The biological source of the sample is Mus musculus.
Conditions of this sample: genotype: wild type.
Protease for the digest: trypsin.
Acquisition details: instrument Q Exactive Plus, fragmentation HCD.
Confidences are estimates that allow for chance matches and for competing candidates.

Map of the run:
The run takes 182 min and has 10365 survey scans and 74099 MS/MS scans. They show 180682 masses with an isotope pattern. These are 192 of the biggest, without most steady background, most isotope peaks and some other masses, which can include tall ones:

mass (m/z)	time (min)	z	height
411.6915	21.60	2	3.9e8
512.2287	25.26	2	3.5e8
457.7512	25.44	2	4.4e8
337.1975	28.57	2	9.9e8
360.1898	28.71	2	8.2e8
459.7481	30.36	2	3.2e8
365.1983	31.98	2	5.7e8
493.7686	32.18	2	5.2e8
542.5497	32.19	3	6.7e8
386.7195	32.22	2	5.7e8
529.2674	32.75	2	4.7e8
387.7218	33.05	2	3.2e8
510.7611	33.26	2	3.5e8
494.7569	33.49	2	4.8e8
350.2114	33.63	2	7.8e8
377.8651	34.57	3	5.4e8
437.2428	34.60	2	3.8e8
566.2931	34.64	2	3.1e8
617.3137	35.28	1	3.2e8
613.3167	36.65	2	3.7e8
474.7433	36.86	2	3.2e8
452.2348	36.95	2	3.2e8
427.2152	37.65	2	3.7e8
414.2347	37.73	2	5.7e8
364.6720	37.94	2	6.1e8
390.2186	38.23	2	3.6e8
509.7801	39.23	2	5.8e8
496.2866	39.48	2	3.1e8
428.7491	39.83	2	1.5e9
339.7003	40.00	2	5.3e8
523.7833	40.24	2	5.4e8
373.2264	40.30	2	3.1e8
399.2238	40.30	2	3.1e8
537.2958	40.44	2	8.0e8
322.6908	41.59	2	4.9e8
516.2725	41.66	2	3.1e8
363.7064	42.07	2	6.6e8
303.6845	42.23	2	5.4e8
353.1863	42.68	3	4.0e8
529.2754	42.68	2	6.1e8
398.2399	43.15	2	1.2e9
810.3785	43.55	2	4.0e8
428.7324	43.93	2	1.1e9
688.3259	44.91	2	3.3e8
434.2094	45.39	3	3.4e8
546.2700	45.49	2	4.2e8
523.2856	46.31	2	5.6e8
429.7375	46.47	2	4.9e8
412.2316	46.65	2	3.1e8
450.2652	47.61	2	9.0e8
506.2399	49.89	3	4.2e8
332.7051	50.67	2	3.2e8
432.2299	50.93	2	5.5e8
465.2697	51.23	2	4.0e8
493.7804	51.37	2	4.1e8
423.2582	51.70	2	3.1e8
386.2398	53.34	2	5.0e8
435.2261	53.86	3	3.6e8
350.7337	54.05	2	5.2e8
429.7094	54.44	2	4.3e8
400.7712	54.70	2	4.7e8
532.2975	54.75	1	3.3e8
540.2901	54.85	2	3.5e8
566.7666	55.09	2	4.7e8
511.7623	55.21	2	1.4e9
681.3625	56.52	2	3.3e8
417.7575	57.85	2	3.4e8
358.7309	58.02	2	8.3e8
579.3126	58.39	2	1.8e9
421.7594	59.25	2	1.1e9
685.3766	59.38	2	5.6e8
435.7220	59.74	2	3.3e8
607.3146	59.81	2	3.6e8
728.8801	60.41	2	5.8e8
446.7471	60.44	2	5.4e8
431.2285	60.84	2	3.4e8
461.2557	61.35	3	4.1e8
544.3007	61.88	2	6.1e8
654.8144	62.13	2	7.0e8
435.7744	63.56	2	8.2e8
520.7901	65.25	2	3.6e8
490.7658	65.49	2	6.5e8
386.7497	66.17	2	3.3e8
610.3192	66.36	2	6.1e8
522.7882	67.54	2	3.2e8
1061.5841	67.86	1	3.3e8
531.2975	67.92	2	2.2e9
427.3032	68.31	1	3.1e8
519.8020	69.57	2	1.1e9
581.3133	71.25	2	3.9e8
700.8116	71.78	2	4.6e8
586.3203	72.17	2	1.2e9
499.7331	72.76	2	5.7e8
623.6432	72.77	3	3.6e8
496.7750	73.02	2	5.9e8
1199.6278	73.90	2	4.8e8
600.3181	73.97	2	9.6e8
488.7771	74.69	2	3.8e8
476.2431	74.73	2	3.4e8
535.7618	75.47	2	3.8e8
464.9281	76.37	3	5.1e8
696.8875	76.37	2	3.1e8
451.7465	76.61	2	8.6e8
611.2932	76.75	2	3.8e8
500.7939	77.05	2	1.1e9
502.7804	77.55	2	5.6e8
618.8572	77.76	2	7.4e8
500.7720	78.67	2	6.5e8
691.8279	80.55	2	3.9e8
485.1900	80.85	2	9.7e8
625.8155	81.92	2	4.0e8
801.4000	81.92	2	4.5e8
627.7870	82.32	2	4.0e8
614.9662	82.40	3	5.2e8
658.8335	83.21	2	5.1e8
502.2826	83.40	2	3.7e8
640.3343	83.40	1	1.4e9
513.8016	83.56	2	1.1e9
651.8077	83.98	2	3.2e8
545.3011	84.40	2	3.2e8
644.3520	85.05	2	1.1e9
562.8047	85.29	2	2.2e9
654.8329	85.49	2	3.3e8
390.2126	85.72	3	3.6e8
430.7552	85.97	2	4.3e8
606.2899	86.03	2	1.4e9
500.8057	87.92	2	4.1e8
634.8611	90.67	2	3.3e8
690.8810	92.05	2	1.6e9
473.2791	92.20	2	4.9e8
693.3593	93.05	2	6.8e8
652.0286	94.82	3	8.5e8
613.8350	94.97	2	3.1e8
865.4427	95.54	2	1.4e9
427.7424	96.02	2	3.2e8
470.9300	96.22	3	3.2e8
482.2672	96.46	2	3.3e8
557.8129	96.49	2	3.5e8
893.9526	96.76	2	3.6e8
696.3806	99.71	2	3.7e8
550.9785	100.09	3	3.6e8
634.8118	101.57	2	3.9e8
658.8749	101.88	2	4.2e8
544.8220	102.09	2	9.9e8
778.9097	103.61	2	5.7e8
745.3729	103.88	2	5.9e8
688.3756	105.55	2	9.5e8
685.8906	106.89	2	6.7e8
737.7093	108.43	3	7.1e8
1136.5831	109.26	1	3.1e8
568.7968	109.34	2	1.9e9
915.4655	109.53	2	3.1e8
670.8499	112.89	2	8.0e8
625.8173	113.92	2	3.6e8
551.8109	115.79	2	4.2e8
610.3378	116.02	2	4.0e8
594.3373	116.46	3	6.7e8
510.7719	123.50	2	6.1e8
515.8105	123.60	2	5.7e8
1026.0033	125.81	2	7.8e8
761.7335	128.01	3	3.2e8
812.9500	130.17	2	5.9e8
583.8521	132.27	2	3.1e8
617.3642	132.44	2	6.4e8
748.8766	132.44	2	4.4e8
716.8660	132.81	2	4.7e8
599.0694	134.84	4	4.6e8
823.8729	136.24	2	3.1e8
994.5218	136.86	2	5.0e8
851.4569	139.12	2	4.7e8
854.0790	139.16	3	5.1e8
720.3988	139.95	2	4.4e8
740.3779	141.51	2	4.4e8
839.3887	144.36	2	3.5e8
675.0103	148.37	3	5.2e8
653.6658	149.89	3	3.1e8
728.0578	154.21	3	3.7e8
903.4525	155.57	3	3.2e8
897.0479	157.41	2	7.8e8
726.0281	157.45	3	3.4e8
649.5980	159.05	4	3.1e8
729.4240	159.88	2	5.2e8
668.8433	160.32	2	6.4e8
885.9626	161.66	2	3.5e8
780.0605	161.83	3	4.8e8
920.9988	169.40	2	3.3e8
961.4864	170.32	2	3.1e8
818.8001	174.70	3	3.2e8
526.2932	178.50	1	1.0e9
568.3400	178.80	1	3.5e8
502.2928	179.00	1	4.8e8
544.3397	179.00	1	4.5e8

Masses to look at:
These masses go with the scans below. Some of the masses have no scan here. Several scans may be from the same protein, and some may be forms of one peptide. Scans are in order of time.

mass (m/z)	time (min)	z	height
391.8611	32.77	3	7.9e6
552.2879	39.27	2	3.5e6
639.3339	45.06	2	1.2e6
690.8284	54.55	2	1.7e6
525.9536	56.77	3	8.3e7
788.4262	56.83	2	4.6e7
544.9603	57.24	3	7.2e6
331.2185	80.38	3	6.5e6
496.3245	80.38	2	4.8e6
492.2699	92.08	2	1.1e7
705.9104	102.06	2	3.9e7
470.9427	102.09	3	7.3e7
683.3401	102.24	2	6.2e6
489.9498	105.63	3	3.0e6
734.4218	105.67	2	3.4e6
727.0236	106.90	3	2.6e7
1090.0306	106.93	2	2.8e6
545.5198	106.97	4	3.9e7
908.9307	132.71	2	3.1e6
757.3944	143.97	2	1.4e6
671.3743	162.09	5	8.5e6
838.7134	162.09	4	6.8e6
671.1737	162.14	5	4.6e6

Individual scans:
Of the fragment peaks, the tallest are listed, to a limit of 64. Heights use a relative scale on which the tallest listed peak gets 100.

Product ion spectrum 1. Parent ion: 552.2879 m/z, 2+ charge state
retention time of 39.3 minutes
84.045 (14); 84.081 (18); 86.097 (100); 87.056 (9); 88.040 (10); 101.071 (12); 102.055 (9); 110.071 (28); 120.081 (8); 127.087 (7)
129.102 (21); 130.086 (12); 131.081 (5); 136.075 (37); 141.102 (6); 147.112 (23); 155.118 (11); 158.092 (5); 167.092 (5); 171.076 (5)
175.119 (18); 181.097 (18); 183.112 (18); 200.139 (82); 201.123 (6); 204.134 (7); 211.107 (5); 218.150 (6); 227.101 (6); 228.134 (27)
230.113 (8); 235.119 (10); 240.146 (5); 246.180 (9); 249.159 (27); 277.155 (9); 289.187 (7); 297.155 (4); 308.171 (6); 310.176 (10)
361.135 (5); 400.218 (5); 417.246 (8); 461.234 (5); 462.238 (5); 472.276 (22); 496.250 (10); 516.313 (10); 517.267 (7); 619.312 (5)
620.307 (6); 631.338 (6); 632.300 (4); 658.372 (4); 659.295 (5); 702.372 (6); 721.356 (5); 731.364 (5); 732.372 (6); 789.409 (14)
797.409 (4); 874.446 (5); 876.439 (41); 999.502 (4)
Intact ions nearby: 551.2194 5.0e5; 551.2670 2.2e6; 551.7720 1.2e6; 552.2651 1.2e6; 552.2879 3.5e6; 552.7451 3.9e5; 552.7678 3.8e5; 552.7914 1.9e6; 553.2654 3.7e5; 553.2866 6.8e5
Best match: NLSSADVQAAK
Assignment confidence: 99%
Protein: Cytochrome b-c1 complex subunit 2, mitochondrial (Uqcrc2, Q9DB77)
Marked peaks: imm(Q-NH3) 84.045; imm(K-NH3) 84.081; imm(L/I) 86.097; a1 87.056; imm(D) 88.040; imm(Q) 101.071; y1-H2O 129.102; y1-NH3 130.086; y1 147.112; a2 200.139; y2-NH3 201.123; b2-NH3 211.107; y2 218.150; b2 228.134; y3 289.187; b3-H2O 297.155; internal SSAD 361.135; y4-NH3 400.218; y4 417.246; y5 516.313; y6 631.338; y7 702.372; y8 789.409; y9 876.439

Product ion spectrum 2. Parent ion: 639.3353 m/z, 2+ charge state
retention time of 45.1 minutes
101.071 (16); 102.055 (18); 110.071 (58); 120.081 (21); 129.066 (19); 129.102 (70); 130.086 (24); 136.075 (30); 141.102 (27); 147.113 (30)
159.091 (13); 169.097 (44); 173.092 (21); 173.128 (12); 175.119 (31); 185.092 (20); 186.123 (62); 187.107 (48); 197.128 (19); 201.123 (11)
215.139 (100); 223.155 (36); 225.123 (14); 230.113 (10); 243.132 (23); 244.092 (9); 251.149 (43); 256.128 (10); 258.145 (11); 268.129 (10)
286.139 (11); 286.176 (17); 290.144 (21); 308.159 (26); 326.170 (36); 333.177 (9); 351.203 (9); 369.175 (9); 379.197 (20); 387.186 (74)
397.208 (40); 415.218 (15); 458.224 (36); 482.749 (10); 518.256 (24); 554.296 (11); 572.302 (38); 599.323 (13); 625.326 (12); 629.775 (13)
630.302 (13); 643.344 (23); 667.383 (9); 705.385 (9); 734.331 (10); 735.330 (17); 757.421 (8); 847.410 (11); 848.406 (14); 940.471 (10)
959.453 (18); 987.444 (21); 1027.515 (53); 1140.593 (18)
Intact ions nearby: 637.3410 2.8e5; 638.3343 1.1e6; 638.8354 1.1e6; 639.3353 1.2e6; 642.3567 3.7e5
Best match: HLSSGEGLPQPR
Assignment confidence: 90%
Protein: Neural proliferation differentiation and control protein 1 (Npdc1, Q64322)
Marked peaks: imm(Q) 101.071; imm(E) 102.055; imm(H) 110.071; y1 175.119; a2 223.155; b2 251.149; y6 667.383; y9 940.471; y10 1027.515; y11 1140.593

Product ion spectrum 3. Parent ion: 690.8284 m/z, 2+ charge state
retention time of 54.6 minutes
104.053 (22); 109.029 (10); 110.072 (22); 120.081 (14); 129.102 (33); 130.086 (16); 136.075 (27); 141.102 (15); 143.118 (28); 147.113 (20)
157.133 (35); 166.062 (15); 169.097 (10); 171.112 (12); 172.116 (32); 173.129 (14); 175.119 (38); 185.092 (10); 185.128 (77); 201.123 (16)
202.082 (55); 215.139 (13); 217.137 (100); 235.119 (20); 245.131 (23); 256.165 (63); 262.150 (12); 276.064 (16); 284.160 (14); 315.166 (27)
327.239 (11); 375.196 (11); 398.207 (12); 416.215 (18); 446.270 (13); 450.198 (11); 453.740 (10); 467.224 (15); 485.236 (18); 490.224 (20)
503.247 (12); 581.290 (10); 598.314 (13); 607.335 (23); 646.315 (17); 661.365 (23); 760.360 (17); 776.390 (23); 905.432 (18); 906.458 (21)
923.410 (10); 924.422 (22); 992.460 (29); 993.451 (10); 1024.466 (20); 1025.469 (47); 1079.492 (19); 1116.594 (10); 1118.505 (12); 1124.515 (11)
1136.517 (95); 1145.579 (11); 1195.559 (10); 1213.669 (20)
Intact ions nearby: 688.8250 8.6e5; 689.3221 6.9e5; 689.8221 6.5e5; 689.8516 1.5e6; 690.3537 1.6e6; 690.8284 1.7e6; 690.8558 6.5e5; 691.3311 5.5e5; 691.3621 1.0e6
Best match: MLGSSEDNTALSR
Assignment confidence: 99%
Protein: Sorting nexin-1 (Snx1, Q9WV80)
Marked peaks: imm(M) 104.053; y1 175.119; a2 217.137; b2 245.131; y2 262.150; y4 446.270; y6 661.365; y7 776.390; y8 905.432; y9 992.460; y10 1079.492; y11-H2O 1118.505; y11 1136.517

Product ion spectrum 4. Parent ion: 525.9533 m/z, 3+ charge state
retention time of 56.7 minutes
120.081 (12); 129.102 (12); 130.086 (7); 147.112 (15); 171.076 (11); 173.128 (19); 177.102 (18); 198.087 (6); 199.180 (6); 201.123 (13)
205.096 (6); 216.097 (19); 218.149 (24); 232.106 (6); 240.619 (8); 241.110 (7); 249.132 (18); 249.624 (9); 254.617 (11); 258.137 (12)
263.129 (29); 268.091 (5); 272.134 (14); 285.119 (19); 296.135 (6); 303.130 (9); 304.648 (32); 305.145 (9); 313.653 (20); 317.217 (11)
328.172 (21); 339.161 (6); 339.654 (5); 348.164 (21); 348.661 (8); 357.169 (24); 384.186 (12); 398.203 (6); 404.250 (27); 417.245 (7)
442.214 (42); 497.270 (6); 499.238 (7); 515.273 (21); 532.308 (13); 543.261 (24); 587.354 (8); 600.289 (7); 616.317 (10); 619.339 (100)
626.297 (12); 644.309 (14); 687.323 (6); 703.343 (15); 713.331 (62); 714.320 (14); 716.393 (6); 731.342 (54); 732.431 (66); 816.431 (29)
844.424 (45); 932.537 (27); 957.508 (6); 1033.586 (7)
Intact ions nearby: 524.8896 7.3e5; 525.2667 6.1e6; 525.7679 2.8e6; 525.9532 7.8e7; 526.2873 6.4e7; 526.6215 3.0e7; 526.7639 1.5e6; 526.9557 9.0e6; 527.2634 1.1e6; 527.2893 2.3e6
Best match: RGNNTTSLLSQSVAK
Assignment confidence: 99%
Protein: Cytochrome b-c1 complex subunit 2, mitochondrial (Uqcrc2, Q9DB77)
Marked peaks: y1-H2O 129.102; y1-NH3 130.086; y1 147.112; internal NT-H2O 198.087; y2-NH3 201.123; internal NT 216.097; y2 218.149; b5-H2O^2 263.129; b5^2 272.134; internal SQS-H2O 285.119; internal SQS 303.130; b6-H2O^2 313.653; y3 317.217; b3 328.172; b7-H2O^2 357.169; y4 404.250; b4 442.214; y5 532.308; b5 543.261; a6 616.317; y6 619.339; b6-H2O 626.297; b6 644.309; a7 703.343; b7-H2O 713.331; b7-NH3 714.320; b7 731.342; a8 816.431; b8 844.424; y9 932.537; b9 957.508; y10 1033.586

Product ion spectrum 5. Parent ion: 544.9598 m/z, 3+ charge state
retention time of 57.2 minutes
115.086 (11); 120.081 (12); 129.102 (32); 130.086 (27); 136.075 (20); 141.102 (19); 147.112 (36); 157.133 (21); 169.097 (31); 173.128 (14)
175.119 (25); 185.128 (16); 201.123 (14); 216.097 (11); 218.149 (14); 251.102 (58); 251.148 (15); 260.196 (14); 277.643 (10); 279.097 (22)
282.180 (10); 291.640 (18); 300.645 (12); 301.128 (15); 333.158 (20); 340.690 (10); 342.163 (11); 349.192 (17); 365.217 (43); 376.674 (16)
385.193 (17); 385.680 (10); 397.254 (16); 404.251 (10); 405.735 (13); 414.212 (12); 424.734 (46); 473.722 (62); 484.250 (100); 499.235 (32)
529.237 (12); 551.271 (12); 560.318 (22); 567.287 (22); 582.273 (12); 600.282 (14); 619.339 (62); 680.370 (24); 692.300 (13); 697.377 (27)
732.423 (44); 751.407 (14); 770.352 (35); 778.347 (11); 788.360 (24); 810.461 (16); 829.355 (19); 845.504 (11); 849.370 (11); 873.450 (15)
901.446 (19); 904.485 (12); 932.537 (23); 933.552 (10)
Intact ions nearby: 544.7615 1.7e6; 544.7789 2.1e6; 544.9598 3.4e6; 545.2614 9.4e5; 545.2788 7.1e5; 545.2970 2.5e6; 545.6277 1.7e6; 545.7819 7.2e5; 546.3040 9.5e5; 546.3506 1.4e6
Compared with scan 4, this peptide measures about 57.02 Da heavier. Recurring here: scan 4's y1, y2, y4, y6 and y9. Shifted by that mass, divided by the ion's charge: scan 4's b3 to 385.193, b4 to 499.235, b5 to 600.282, b5^2 to 300.645, b7 to 788.360.
Best match: [+57.0215]-RGNNTTSLLSQSVAK
Assignment confidence: 65%
Protein: Cytochrome b-c1 complex subunit 2, mitochondrial (Uqcrc2, Q9DB77), if the peptide is right
Marked peaks: y1-H2O 129.102; y1-NH3 130.086; y1 147.112; y2-NH3 201.123; y2 218.149; b5-H2O^2 291.640; b5^2 300.645; b6-H2O^2 342.163; b3 385.193; b7-H2O^2 385.680; y4 404.251; b4 499.235; b5-H2O 582.273; b5 600.282; y6 619.339; y7 732.423; b7-H2O 770.352; b7 788.360; y8 845.504; a8 873.450; b8 901.446; y9 932.537

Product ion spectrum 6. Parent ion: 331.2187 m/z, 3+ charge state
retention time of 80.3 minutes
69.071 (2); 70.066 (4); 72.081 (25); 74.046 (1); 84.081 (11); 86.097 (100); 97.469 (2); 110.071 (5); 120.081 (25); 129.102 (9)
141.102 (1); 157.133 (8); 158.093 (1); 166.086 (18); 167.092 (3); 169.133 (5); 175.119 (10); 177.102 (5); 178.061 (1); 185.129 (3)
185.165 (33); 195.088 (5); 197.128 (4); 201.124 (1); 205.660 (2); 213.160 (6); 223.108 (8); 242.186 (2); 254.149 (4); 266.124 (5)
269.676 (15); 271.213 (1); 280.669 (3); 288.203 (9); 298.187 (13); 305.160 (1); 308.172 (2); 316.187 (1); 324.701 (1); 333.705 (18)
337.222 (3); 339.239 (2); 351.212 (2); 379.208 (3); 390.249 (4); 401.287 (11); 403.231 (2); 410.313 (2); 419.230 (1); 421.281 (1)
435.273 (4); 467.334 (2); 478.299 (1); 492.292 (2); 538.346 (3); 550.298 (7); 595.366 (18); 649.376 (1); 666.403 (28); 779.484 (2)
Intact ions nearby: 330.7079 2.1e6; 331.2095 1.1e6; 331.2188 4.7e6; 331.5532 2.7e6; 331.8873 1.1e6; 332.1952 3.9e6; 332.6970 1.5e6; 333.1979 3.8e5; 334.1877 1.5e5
Best match: LVIAGHLLR
Assignment confidence: 99%
Protein: Short-chain specific acyl-CoA dehydrogenase, mitochondrial (Acads, Q07417)
Marked peaks: imm(V) 72.081; imm(L/I) 86.097; imm(H) 110.071; internal IA-CO 157.133; y1-NH3 158.093; internal GH-CO 167.092; y1 175.119; internal IA 185.129; a2 185.165; internal GH 195.088; b2 213.160; internal AGH 266.124; y4^2 269.676; y2 288.203; y5^2 298.187; internal GHL 308.172; y6^2 333.705; internal IAGH 379.208; y7^2 390.249; y3 401.287; y4 538.346; y5 595.366; y6-NH3 649.376; y6 666.403; y7 779.484

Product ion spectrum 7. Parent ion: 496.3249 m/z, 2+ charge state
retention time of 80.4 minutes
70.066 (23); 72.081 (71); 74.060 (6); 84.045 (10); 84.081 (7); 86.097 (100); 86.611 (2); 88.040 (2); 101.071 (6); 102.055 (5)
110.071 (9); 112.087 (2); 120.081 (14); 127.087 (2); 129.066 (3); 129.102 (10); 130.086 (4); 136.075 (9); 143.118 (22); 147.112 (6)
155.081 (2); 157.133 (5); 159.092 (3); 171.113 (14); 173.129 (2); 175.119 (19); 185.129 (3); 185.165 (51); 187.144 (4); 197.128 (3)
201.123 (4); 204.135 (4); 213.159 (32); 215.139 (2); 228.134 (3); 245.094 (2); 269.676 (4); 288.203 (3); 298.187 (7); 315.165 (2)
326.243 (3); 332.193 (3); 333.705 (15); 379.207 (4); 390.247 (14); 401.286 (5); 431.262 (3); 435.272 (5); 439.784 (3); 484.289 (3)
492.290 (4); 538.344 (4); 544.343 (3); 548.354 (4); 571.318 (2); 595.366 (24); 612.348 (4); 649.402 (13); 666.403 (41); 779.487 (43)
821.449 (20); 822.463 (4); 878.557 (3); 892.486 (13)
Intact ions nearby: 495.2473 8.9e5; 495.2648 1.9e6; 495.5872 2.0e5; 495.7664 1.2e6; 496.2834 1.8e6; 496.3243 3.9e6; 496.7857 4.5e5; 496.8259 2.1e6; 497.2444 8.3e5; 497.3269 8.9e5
Same neutral mass as scan 6, at another charge and at about the same time. Recurring here: that scan's y4, y4^2, y5, y5^2, y6, y6^2, y7 and y7^2.
Best match: LVIAGHLLR
Assignment confidence: 99%
Protein: Short-chain specific acyl-CoA dehydrogenase, mitochondrial (Acads, Q07417)
Marked peaks: imm(V) 72.081; imm(L/I) 86.097; internal AG-CO 101.071; imm(H) 110.071; imm(R-NH3) 112.087; internal AG 129.066; internal IA-CO 157.133; y1 175.119; internal IA 185.129; a2 185.165; b2 213.159; y4^2 269.676; y2 288.203; y5^2 298.187; b3 326.243; y6^2 333.705; internal IAGH 379.207; y7^2 390.247; y3 401.286; y8^2 439.784; y4 538.344; y5 595.366; y6 666.403; y7 779.487; y8 878.557

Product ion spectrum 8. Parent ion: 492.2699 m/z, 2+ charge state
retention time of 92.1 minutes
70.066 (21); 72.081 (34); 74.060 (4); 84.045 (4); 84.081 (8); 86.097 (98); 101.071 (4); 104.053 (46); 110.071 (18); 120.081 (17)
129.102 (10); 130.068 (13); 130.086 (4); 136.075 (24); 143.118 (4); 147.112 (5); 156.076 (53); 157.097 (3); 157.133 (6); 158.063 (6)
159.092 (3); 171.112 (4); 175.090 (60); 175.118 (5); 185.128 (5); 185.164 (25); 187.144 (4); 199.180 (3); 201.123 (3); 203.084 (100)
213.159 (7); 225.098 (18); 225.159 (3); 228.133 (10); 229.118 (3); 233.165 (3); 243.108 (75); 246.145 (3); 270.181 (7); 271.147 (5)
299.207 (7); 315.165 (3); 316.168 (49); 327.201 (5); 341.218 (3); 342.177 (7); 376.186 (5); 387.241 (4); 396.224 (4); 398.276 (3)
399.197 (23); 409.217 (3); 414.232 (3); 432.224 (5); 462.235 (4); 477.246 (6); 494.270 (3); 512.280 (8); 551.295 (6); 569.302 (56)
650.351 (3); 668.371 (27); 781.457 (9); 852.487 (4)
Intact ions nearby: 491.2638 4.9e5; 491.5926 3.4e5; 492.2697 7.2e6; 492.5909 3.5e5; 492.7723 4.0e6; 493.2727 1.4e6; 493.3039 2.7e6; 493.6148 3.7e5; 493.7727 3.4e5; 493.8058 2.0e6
Best match: MALVGLGVSH
Assignment confidence: 99%
Protein: Cytochrome b-c1 complex subunit 2, mitochondrial (Uqcrc2, Q9DB77)
Marked peaks: imm(V) 72.081; imm(L/I) 86.097; imm(M) 104.053; imm(H) 110.071; internal VG-CO 129.102; internal GL-CO 143.118; y1 156.076; internal VG 157.097; internal AL-CO 157.133; internal GL 171.112; a2 175.090; internal AL 185.128; internal LV-CO 185.164; b2 203.084; internal LV 213.159; y2-H2O 225.098; internal GLG 228.133; y2 243.108; internal LVG 270.181; b3 316.168; internal VGLG 327.201; internal ALVG 341.218; y3 342.177; y4 399.197; y5-H2O 494.270; y5 512.280; y6-H2O 551.295; y6 569.302; y7 668.371; y8 781.457; y9 852.487

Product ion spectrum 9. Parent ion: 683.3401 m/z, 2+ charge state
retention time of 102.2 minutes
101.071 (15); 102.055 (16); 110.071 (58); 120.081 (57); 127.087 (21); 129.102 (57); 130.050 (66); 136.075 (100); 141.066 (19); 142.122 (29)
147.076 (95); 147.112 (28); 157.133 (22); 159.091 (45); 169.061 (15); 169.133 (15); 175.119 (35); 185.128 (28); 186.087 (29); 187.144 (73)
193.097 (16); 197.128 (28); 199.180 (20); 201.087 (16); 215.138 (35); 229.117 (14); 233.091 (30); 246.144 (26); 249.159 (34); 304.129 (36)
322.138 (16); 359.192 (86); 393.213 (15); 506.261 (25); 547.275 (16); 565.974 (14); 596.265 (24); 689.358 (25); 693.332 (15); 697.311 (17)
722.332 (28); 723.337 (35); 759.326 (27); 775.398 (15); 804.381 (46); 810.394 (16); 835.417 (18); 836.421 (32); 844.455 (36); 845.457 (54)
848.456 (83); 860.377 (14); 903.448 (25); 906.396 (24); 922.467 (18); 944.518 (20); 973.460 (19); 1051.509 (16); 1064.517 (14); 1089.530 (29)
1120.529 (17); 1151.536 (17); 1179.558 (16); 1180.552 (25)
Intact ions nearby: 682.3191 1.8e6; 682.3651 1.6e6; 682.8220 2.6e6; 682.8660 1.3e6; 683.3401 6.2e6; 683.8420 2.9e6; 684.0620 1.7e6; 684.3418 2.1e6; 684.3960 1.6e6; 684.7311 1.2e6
Best match: ITSEELHYFVQ
Assignment confidence: 99%
Protein: Cytochrome b-c1 complex subunit 2, mitochondrial (Uqcrc2, Q9DB77)
Marked peaks: imm(Q) 101.071; imm(E) 102.055; imm(H) 110.071; imm(F) 120.081; y1-NH3 130.050; imm(Y) 136.075; y1 147.076; a2 187.144; b2-H2O 197.128; b2 215.138; y2-NH3 229.117; y2 246.144; y3 393.213; y5 693.332; b7 810.394; b8 973.460; b9 1120.529; y9 1151.536

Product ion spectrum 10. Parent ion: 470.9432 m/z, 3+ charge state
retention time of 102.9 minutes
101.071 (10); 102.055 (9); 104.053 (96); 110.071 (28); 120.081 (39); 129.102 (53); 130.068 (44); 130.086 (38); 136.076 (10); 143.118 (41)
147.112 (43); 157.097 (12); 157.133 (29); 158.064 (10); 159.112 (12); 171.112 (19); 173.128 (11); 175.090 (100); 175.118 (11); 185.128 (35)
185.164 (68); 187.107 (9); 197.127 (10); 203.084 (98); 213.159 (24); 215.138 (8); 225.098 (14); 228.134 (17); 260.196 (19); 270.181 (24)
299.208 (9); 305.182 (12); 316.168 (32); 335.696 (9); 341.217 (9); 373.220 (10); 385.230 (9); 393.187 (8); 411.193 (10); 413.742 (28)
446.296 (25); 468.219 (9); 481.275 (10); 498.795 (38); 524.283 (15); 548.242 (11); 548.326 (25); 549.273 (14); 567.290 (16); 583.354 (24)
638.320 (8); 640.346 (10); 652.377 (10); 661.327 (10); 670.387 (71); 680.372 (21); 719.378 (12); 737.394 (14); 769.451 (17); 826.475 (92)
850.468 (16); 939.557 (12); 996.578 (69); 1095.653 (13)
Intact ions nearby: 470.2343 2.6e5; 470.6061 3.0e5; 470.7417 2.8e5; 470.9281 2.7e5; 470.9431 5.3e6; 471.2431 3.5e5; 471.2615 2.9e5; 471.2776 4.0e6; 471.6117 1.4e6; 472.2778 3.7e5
Against scan 8, this peptide measures about 427.28 Da heavier. Recurring here: that scan's b2 and b3. Moved by the same mass: scan 8's y1 to 583.354 (y5 here), y2 to 670.387 (y6 here), y3 to 769.451 (y7 here), y4 to 826.475 (y8 here), y5 to 939.557 (y9 here).
Best match: MALVGLGVSHSVLK
Assignment confidence: 99%
Protein: Cytochrome b-c1 complex subunit 2, mitochondrial (Uqcrc2, Q9DB77)
Marked peaks: imm(M) 104.053; imm(H) 110.071; y1-H2O 129.102; y1-NH3 130.086; internal GL-CO 143.118; y1 147.112; internal VG 157.097; internal AL-CO 157.133; internal VS-CO 159.112; internal GL 171.112; a2 175.090; internal AL 185.128; internal LV-CO 185.164; internal VS 187.107; b2 203.084; internal LV 213.159; y4-NH3^2 215.138; internal SH 225.098; internal GLG 228.134; y2 260.196; internal LVG 270.181; b3 316.168; y6^2 335.696; internal ALVG 341.217; y7^2 385.230; y8^2 413.742; y4 446.296; y10^2 498.795; y11^2 548.326; y5 583.354; y6-H2O 652.377; y6 670.387; y7 769.451; y8 826.475; y9 939.557; y10 996.578; y11 1095.653

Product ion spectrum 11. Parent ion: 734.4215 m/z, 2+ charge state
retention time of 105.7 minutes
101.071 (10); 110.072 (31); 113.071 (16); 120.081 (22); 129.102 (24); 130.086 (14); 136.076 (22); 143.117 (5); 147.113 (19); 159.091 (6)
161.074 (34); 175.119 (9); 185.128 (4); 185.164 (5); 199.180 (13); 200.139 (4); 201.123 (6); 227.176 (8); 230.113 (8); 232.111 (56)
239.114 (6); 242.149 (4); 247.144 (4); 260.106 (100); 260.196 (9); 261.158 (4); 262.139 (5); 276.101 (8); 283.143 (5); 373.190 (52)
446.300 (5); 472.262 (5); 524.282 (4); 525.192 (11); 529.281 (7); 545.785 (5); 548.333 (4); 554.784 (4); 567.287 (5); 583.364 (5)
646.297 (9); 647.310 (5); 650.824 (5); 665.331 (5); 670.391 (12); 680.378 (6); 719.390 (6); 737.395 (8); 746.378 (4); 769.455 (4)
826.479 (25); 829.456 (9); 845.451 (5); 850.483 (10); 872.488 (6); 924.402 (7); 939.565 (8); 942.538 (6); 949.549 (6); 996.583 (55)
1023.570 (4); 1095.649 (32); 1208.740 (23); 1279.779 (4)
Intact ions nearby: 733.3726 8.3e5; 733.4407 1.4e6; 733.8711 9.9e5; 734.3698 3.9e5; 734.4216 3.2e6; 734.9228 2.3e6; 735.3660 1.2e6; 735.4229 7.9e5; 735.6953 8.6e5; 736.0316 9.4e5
Against scan 10, the neutral mass is about 57.02 Da heavier. The peaks in common include that scan's y5, y6, y7, y8, y9, y10, y11 and y11^2. Shifted by that mass: that scan's b2 to 260.106, b3 to 373.190.
Best match: [+57.0215]-MALVGLGVSHSVLK
Assignment confidence: 85%
Protein: Cytochrome b-c1 complex subunit 2, mitochondrial (Uqcrc2, Q9DB77)
Marked peaks: imm(H) 110.072; y1-H2O 129.102; y1-NH3 130.086; y1 147.113; a1 161.074; internal AL 185.128; a2 232.111; b2 260.106; y2 260.196; b3 373.190; y4 446.300; b4 472.262; b5 529.281; y11^2 548.333; y5 583.364; y6 670.391; y7 769.455; y8 826.479; y9 939.565; y10 996.583; y11 1095.649; y12 1208.740; y13 1279.779

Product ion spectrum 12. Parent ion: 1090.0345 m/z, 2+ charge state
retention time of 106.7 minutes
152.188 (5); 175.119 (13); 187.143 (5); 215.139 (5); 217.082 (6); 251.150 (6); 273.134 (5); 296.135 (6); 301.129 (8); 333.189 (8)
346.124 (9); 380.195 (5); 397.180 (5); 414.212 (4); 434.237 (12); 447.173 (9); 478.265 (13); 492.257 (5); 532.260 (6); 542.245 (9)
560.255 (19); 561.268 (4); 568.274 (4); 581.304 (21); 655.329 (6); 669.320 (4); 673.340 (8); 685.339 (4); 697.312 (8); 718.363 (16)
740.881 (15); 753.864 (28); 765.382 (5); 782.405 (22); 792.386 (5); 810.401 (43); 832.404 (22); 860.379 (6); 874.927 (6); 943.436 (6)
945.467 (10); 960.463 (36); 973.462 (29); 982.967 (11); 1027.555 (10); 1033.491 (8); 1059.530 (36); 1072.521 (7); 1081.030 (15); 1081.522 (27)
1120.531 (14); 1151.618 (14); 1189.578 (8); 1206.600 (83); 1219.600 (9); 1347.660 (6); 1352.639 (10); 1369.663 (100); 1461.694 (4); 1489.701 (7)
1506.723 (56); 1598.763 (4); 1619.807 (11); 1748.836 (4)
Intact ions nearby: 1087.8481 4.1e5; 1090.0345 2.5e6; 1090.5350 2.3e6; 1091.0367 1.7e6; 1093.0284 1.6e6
Relative to scan 9, the neutral mass is about 813.39 Da heavier. The peaks in common include scan 9's b2, b7, b8 and b9. Moved by the same mass: that scan's y1 to 960.463 (y8 here), y2 to 1059.530 (y9 here), y3 to 1206.600 (y10 here), y5 to 1506.723 (y12 here).
Best match: ITSEELHYFVQNHFTSAR
Assignment confidence: 99%
Protein: Cytochrome b-c1 complex subunit 2, mitochondrial (Uqcrc2, Q9DB77)
Marked peaks: y1 175.119; a2 187.143; b2 215.139; internal SE 217.082; internal LH 251.150; internal HY-CO 273.134; internal HY 301.129; y3 333.189; internal SEE 346.124; internal ELH 380.195; internal LHY 414.212; y4 434.237; internal TSEE 447.173; a5 532.260; b5-H2O 542.245; b5 560.255; y5 581.304; b6-H2O 655.329; b6 673.340; y11^2 685.339; y6 718.363; y12^2 753.864; a7 782.405; b7-H2O 792.386; b7 810.401; y7 832.404; y14^2 874.927; y8-NH3 943.436; a8 945.467; y8 960.463; b8 973.462; y16^2 982.967; y17^2 1033.491; y9 1059.530; precursor-H2O^2 1081.030; precursor-NH3^2 1081.522; b9 1120.531; y10-NH3 1189.578; y10 1206.600; b10 1219.600; b11 1347.660; y11-NH3 1352.639; y11 1369.663; b12 1461.694; y12-NH3 1489.701; y12 1506.723; b13 1598.763; y13 1619.807; y14 1748.836

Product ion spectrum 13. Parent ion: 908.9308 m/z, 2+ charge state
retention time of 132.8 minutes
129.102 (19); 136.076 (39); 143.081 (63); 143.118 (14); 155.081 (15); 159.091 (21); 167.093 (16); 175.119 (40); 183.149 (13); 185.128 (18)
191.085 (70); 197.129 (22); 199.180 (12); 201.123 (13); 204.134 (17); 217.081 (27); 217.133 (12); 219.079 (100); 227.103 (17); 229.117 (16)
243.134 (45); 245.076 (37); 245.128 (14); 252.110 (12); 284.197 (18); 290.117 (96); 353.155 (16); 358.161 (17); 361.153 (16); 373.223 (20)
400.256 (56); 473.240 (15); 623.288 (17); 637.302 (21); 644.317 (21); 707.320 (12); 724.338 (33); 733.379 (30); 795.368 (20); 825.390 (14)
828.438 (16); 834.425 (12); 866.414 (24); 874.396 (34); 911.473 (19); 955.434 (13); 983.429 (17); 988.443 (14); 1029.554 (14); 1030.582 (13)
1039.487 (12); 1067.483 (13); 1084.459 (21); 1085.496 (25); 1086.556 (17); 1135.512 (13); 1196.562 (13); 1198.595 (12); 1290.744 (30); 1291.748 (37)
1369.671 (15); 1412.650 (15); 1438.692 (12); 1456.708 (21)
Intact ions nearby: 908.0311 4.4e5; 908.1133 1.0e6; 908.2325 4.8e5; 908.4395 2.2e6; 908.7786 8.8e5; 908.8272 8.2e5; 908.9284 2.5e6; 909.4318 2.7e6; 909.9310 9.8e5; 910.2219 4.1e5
Best match: SMAASGNLGH[+57.0215]TPFLDEL
Assignment confidence: 40%
Protein: Cytochrome b-c1 complex subunit 2, mitochondrial (Uqcrc2, Q9DB77), if the peptide is right
Marked peaks: a2 191.085; b2 219.079; y2-H2O 243.134; b3 290.117; internal GH[+57.0215]T 353.155; y3-H2O 358.161; b4 361.153; internal PFLD 473.240; y6 733.379; y7 834.425; a10 955.434; b10 983.429; y10 1198.595; y12 1369.671; y13-H2O 1438.692; y13 1456.708

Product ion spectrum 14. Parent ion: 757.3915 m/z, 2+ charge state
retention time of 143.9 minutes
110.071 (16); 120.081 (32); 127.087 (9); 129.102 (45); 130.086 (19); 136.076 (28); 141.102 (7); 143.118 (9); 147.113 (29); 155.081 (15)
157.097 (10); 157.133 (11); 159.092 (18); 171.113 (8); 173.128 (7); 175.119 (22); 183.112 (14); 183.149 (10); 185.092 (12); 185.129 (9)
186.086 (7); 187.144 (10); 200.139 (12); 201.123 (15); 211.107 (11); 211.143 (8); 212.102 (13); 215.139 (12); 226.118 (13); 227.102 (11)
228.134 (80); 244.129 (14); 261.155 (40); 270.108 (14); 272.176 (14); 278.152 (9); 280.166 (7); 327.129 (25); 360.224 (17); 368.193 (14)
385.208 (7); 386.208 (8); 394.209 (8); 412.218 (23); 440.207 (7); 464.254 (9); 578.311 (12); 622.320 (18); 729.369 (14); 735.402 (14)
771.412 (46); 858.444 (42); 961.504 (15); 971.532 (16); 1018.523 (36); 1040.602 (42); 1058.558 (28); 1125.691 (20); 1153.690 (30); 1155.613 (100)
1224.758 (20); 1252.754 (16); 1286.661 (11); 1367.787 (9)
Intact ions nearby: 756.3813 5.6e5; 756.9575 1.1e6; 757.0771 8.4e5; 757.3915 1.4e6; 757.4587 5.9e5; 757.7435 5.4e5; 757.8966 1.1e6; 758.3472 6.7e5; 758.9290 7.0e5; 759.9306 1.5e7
Best match: INMPSLSPAELWR
Assignment confidence: 90%
Protein: Probable proline--tRNA ligase, mitochondrial (Pars2, Q8CFI5)
Marked peaks: imm(W) 159.092; y1 175.119; a2 200.139; b2-NH3 211.107; b2 228.134; internal PSLS 385.208; y6^2 386.208; y10^2 578.311; y6 771.412; y7 858.444; y8 971.532; y9 1058.558; y10 1155.613; y11 1286.661

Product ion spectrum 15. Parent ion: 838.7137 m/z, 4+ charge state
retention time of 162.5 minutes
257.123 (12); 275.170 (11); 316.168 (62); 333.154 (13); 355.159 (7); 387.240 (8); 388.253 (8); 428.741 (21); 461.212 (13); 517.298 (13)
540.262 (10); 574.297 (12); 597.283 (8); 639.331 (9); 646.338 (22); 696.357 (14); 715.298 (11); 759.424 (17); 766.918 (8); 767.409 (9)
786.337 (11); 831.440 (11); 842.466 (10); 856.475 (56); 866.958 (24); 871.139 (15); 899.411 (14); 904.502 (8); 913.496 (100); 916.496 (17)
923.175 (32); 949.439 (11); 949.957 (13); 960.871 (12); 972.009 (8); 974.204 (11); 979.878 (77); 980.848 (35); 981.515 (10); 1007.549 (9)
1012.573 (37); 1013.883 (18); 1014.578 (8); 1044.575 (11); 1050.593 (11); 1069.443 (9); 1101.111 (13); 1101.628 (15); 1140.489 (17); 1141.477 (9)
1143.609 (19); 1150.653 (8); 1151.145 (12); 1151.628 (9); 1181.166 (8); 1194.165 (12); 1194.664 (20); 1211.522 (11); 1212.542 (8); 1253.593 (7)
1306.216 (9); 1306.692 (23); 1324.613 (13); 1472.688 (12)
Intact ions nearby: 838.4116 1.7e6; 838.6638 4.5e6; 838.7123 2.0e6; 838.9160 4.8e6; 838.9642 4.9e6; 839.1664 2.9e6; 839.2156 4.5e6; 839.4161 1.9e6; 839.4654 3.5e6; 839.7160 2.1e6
Best match: MALVGLGVSHSVLKQVAEQFLNMRGGLGLAGAK
Assignment confidence: 90%
Protein: Cytochrome b-c1 complex subunit 2, mitochondrial (Uqcrc2, Q9DB77)
Marked peaks: y3 275.170; b3 316.168; y15^2 766.918; y16^2 831.440; y17^2 866.958; y25^3 871.139; y18^2 916.496; y27^3 923.175; y28^3 960.871; y19-NH3^2 972.009; y29^3 979.878; y20^2 1044.575; y31^3 1050.593; y21^2 1101.111; y22^2 1150.653; y22^2 13C 1151.145; b12 1151.628; y23^2 1194.165; y23^2 13C 1194.664; y25^2 1306.216

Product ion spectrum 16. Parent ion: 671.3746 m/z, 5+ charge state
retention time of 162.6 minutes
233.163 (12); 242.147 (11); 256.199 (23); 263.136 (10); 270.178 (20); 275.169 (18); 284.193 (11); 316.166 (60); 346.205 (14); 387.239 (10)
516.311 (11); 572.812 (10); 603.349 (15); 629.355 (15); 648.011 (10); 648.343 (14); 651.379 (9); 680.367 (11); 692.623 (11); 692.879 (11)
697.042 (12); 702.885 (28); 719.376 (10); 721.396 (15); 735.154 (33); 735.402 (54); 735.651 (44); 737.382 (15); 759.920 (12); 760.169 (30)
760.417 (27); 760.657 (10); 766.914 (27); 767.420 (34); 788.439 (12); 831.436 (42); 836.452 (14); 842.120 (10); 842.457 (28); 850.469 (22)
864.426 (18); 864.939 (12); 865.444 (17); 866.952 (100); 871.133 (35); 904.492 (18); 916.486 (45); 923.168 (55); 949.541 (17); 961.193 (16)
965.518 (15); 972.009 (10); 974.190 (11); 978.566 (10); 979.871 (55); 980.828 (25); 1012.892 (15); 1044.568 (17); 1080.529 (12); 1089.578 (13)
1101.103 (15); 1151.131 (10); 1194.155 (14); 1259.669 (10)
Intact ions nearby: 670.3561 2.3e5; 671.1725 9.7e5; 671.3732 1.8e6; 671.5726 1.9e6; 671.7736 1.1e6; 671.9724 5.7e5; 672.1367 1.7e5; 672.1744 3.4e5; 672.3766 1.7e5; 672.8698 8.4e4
Best match: MALVGLGVSHSVLKQVAEQFLNMRGGLGLAGAK at M+1
Assignment confidence: 99%
Protein: Cytochrome b-c1 complex subunit 2, mitochondrial (Uqcrc2, Q9DB77)
Marked peaks: internal GLA 242.147; internal LVG 270.178; y3 275.169; internal ALV 284.193; b3 316.166; y4 346.205; y6 516.311; y12^2 572.812; y13^2 629.355; y14^2 702.885; y15^2 766.914; y22^3 767.420; y16^2 831.436; y24^3 842.120; y24^3 13C 842.457; y17^2 866.952; y25^3 871.133; y18^2 916.486; y27^3 923.168; b10 965.518; y19-NH3^2 972.009; y29^3 979.871; y30^3 1012.892; y20^2 1044.568; y21^2 1101.103; y23^2 1194.155

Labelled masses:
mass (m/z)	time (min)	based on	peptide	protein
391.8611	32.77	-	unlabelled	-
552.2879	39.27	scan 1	NLSSADVQAAK	Uqcrc2
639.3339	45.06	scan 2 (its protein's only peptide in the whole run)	HLSSGEGLPQPR	Npdc1 (rests on one peptide)
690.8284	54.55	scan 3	MLGSSEDNTALSR	Snx1
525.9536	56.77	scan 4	RGNNTTSLLSQSVAK	Uqcrc2
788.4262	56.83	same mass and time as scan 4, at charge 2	RGNNTTSLLSQSVAK	Uqcrc2
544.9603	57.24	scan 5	[+57.0215]-RGNNTTSLLSQSVAK (uncertain)	Uqcrc2, if the peptide is right
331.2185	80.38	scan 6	LVIAGHLLR	Acads
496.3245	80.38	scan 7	LVIAGHLLR	Acads
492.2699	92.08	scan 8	MALVGLGVSH	Uqcrc2
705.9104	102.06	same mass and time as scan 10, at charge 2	MALVGLGVSHSVLK	Uqcrc2
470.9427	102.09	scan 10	MALVGLGVSHSVLK	Uqcrc2
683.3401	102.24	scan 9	ITSEELHYFVQ	Uqcrc2
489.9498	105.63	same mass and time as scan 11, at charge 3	[+57.0215]-MALVGLGVSHSVLK	Uqcrc2
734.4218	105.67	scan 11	[+57.0215]-MALVGLGVSHSVLK	Uqcrc2
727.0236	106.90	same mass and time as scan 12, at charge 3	ITSEELHYFVQNHFTSAR	Uqcrc2
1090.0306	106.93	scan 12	ITSEELHYFVQNHFTSAR	Uqcrc2
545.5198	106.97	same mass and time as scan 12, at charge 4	ITSEELHYFVQNHFTSAR	Uqcrc2
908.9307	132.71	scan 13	SMAASGNLGH[+57.0215]TPFLDEL (only a guess)	Uqcrc2, if the peptide is right
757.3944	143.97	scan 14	INMPSLSPAELWR	Pars2
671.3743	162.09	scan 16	MALVGLGVSHSVLKQVAEQFLNMRGGLGLAGAK at M+1	Uqcrc2
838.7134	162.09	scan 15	MALVGLGVSHSVLKQVAEQFLNMRGGLGLAGAK	Uqcrc2
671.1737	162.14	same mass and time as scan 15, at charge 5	MALVGLGVSHSVLKQVAEQFLNMRGGLGLAGAK	Uqcrc2

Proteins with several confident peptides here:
- Scans 1, 4, 8, 9, 10, 11, 12, 15 and 16: 7 peptides of Cytochrome b-c1 complex subunit 2, mitochondrial (Uqcrc2, Q9DB77). These scans cover residues 200-250, 301-315 and 365-375 of its 453 residues. Scans 5 and 13 may belong here too.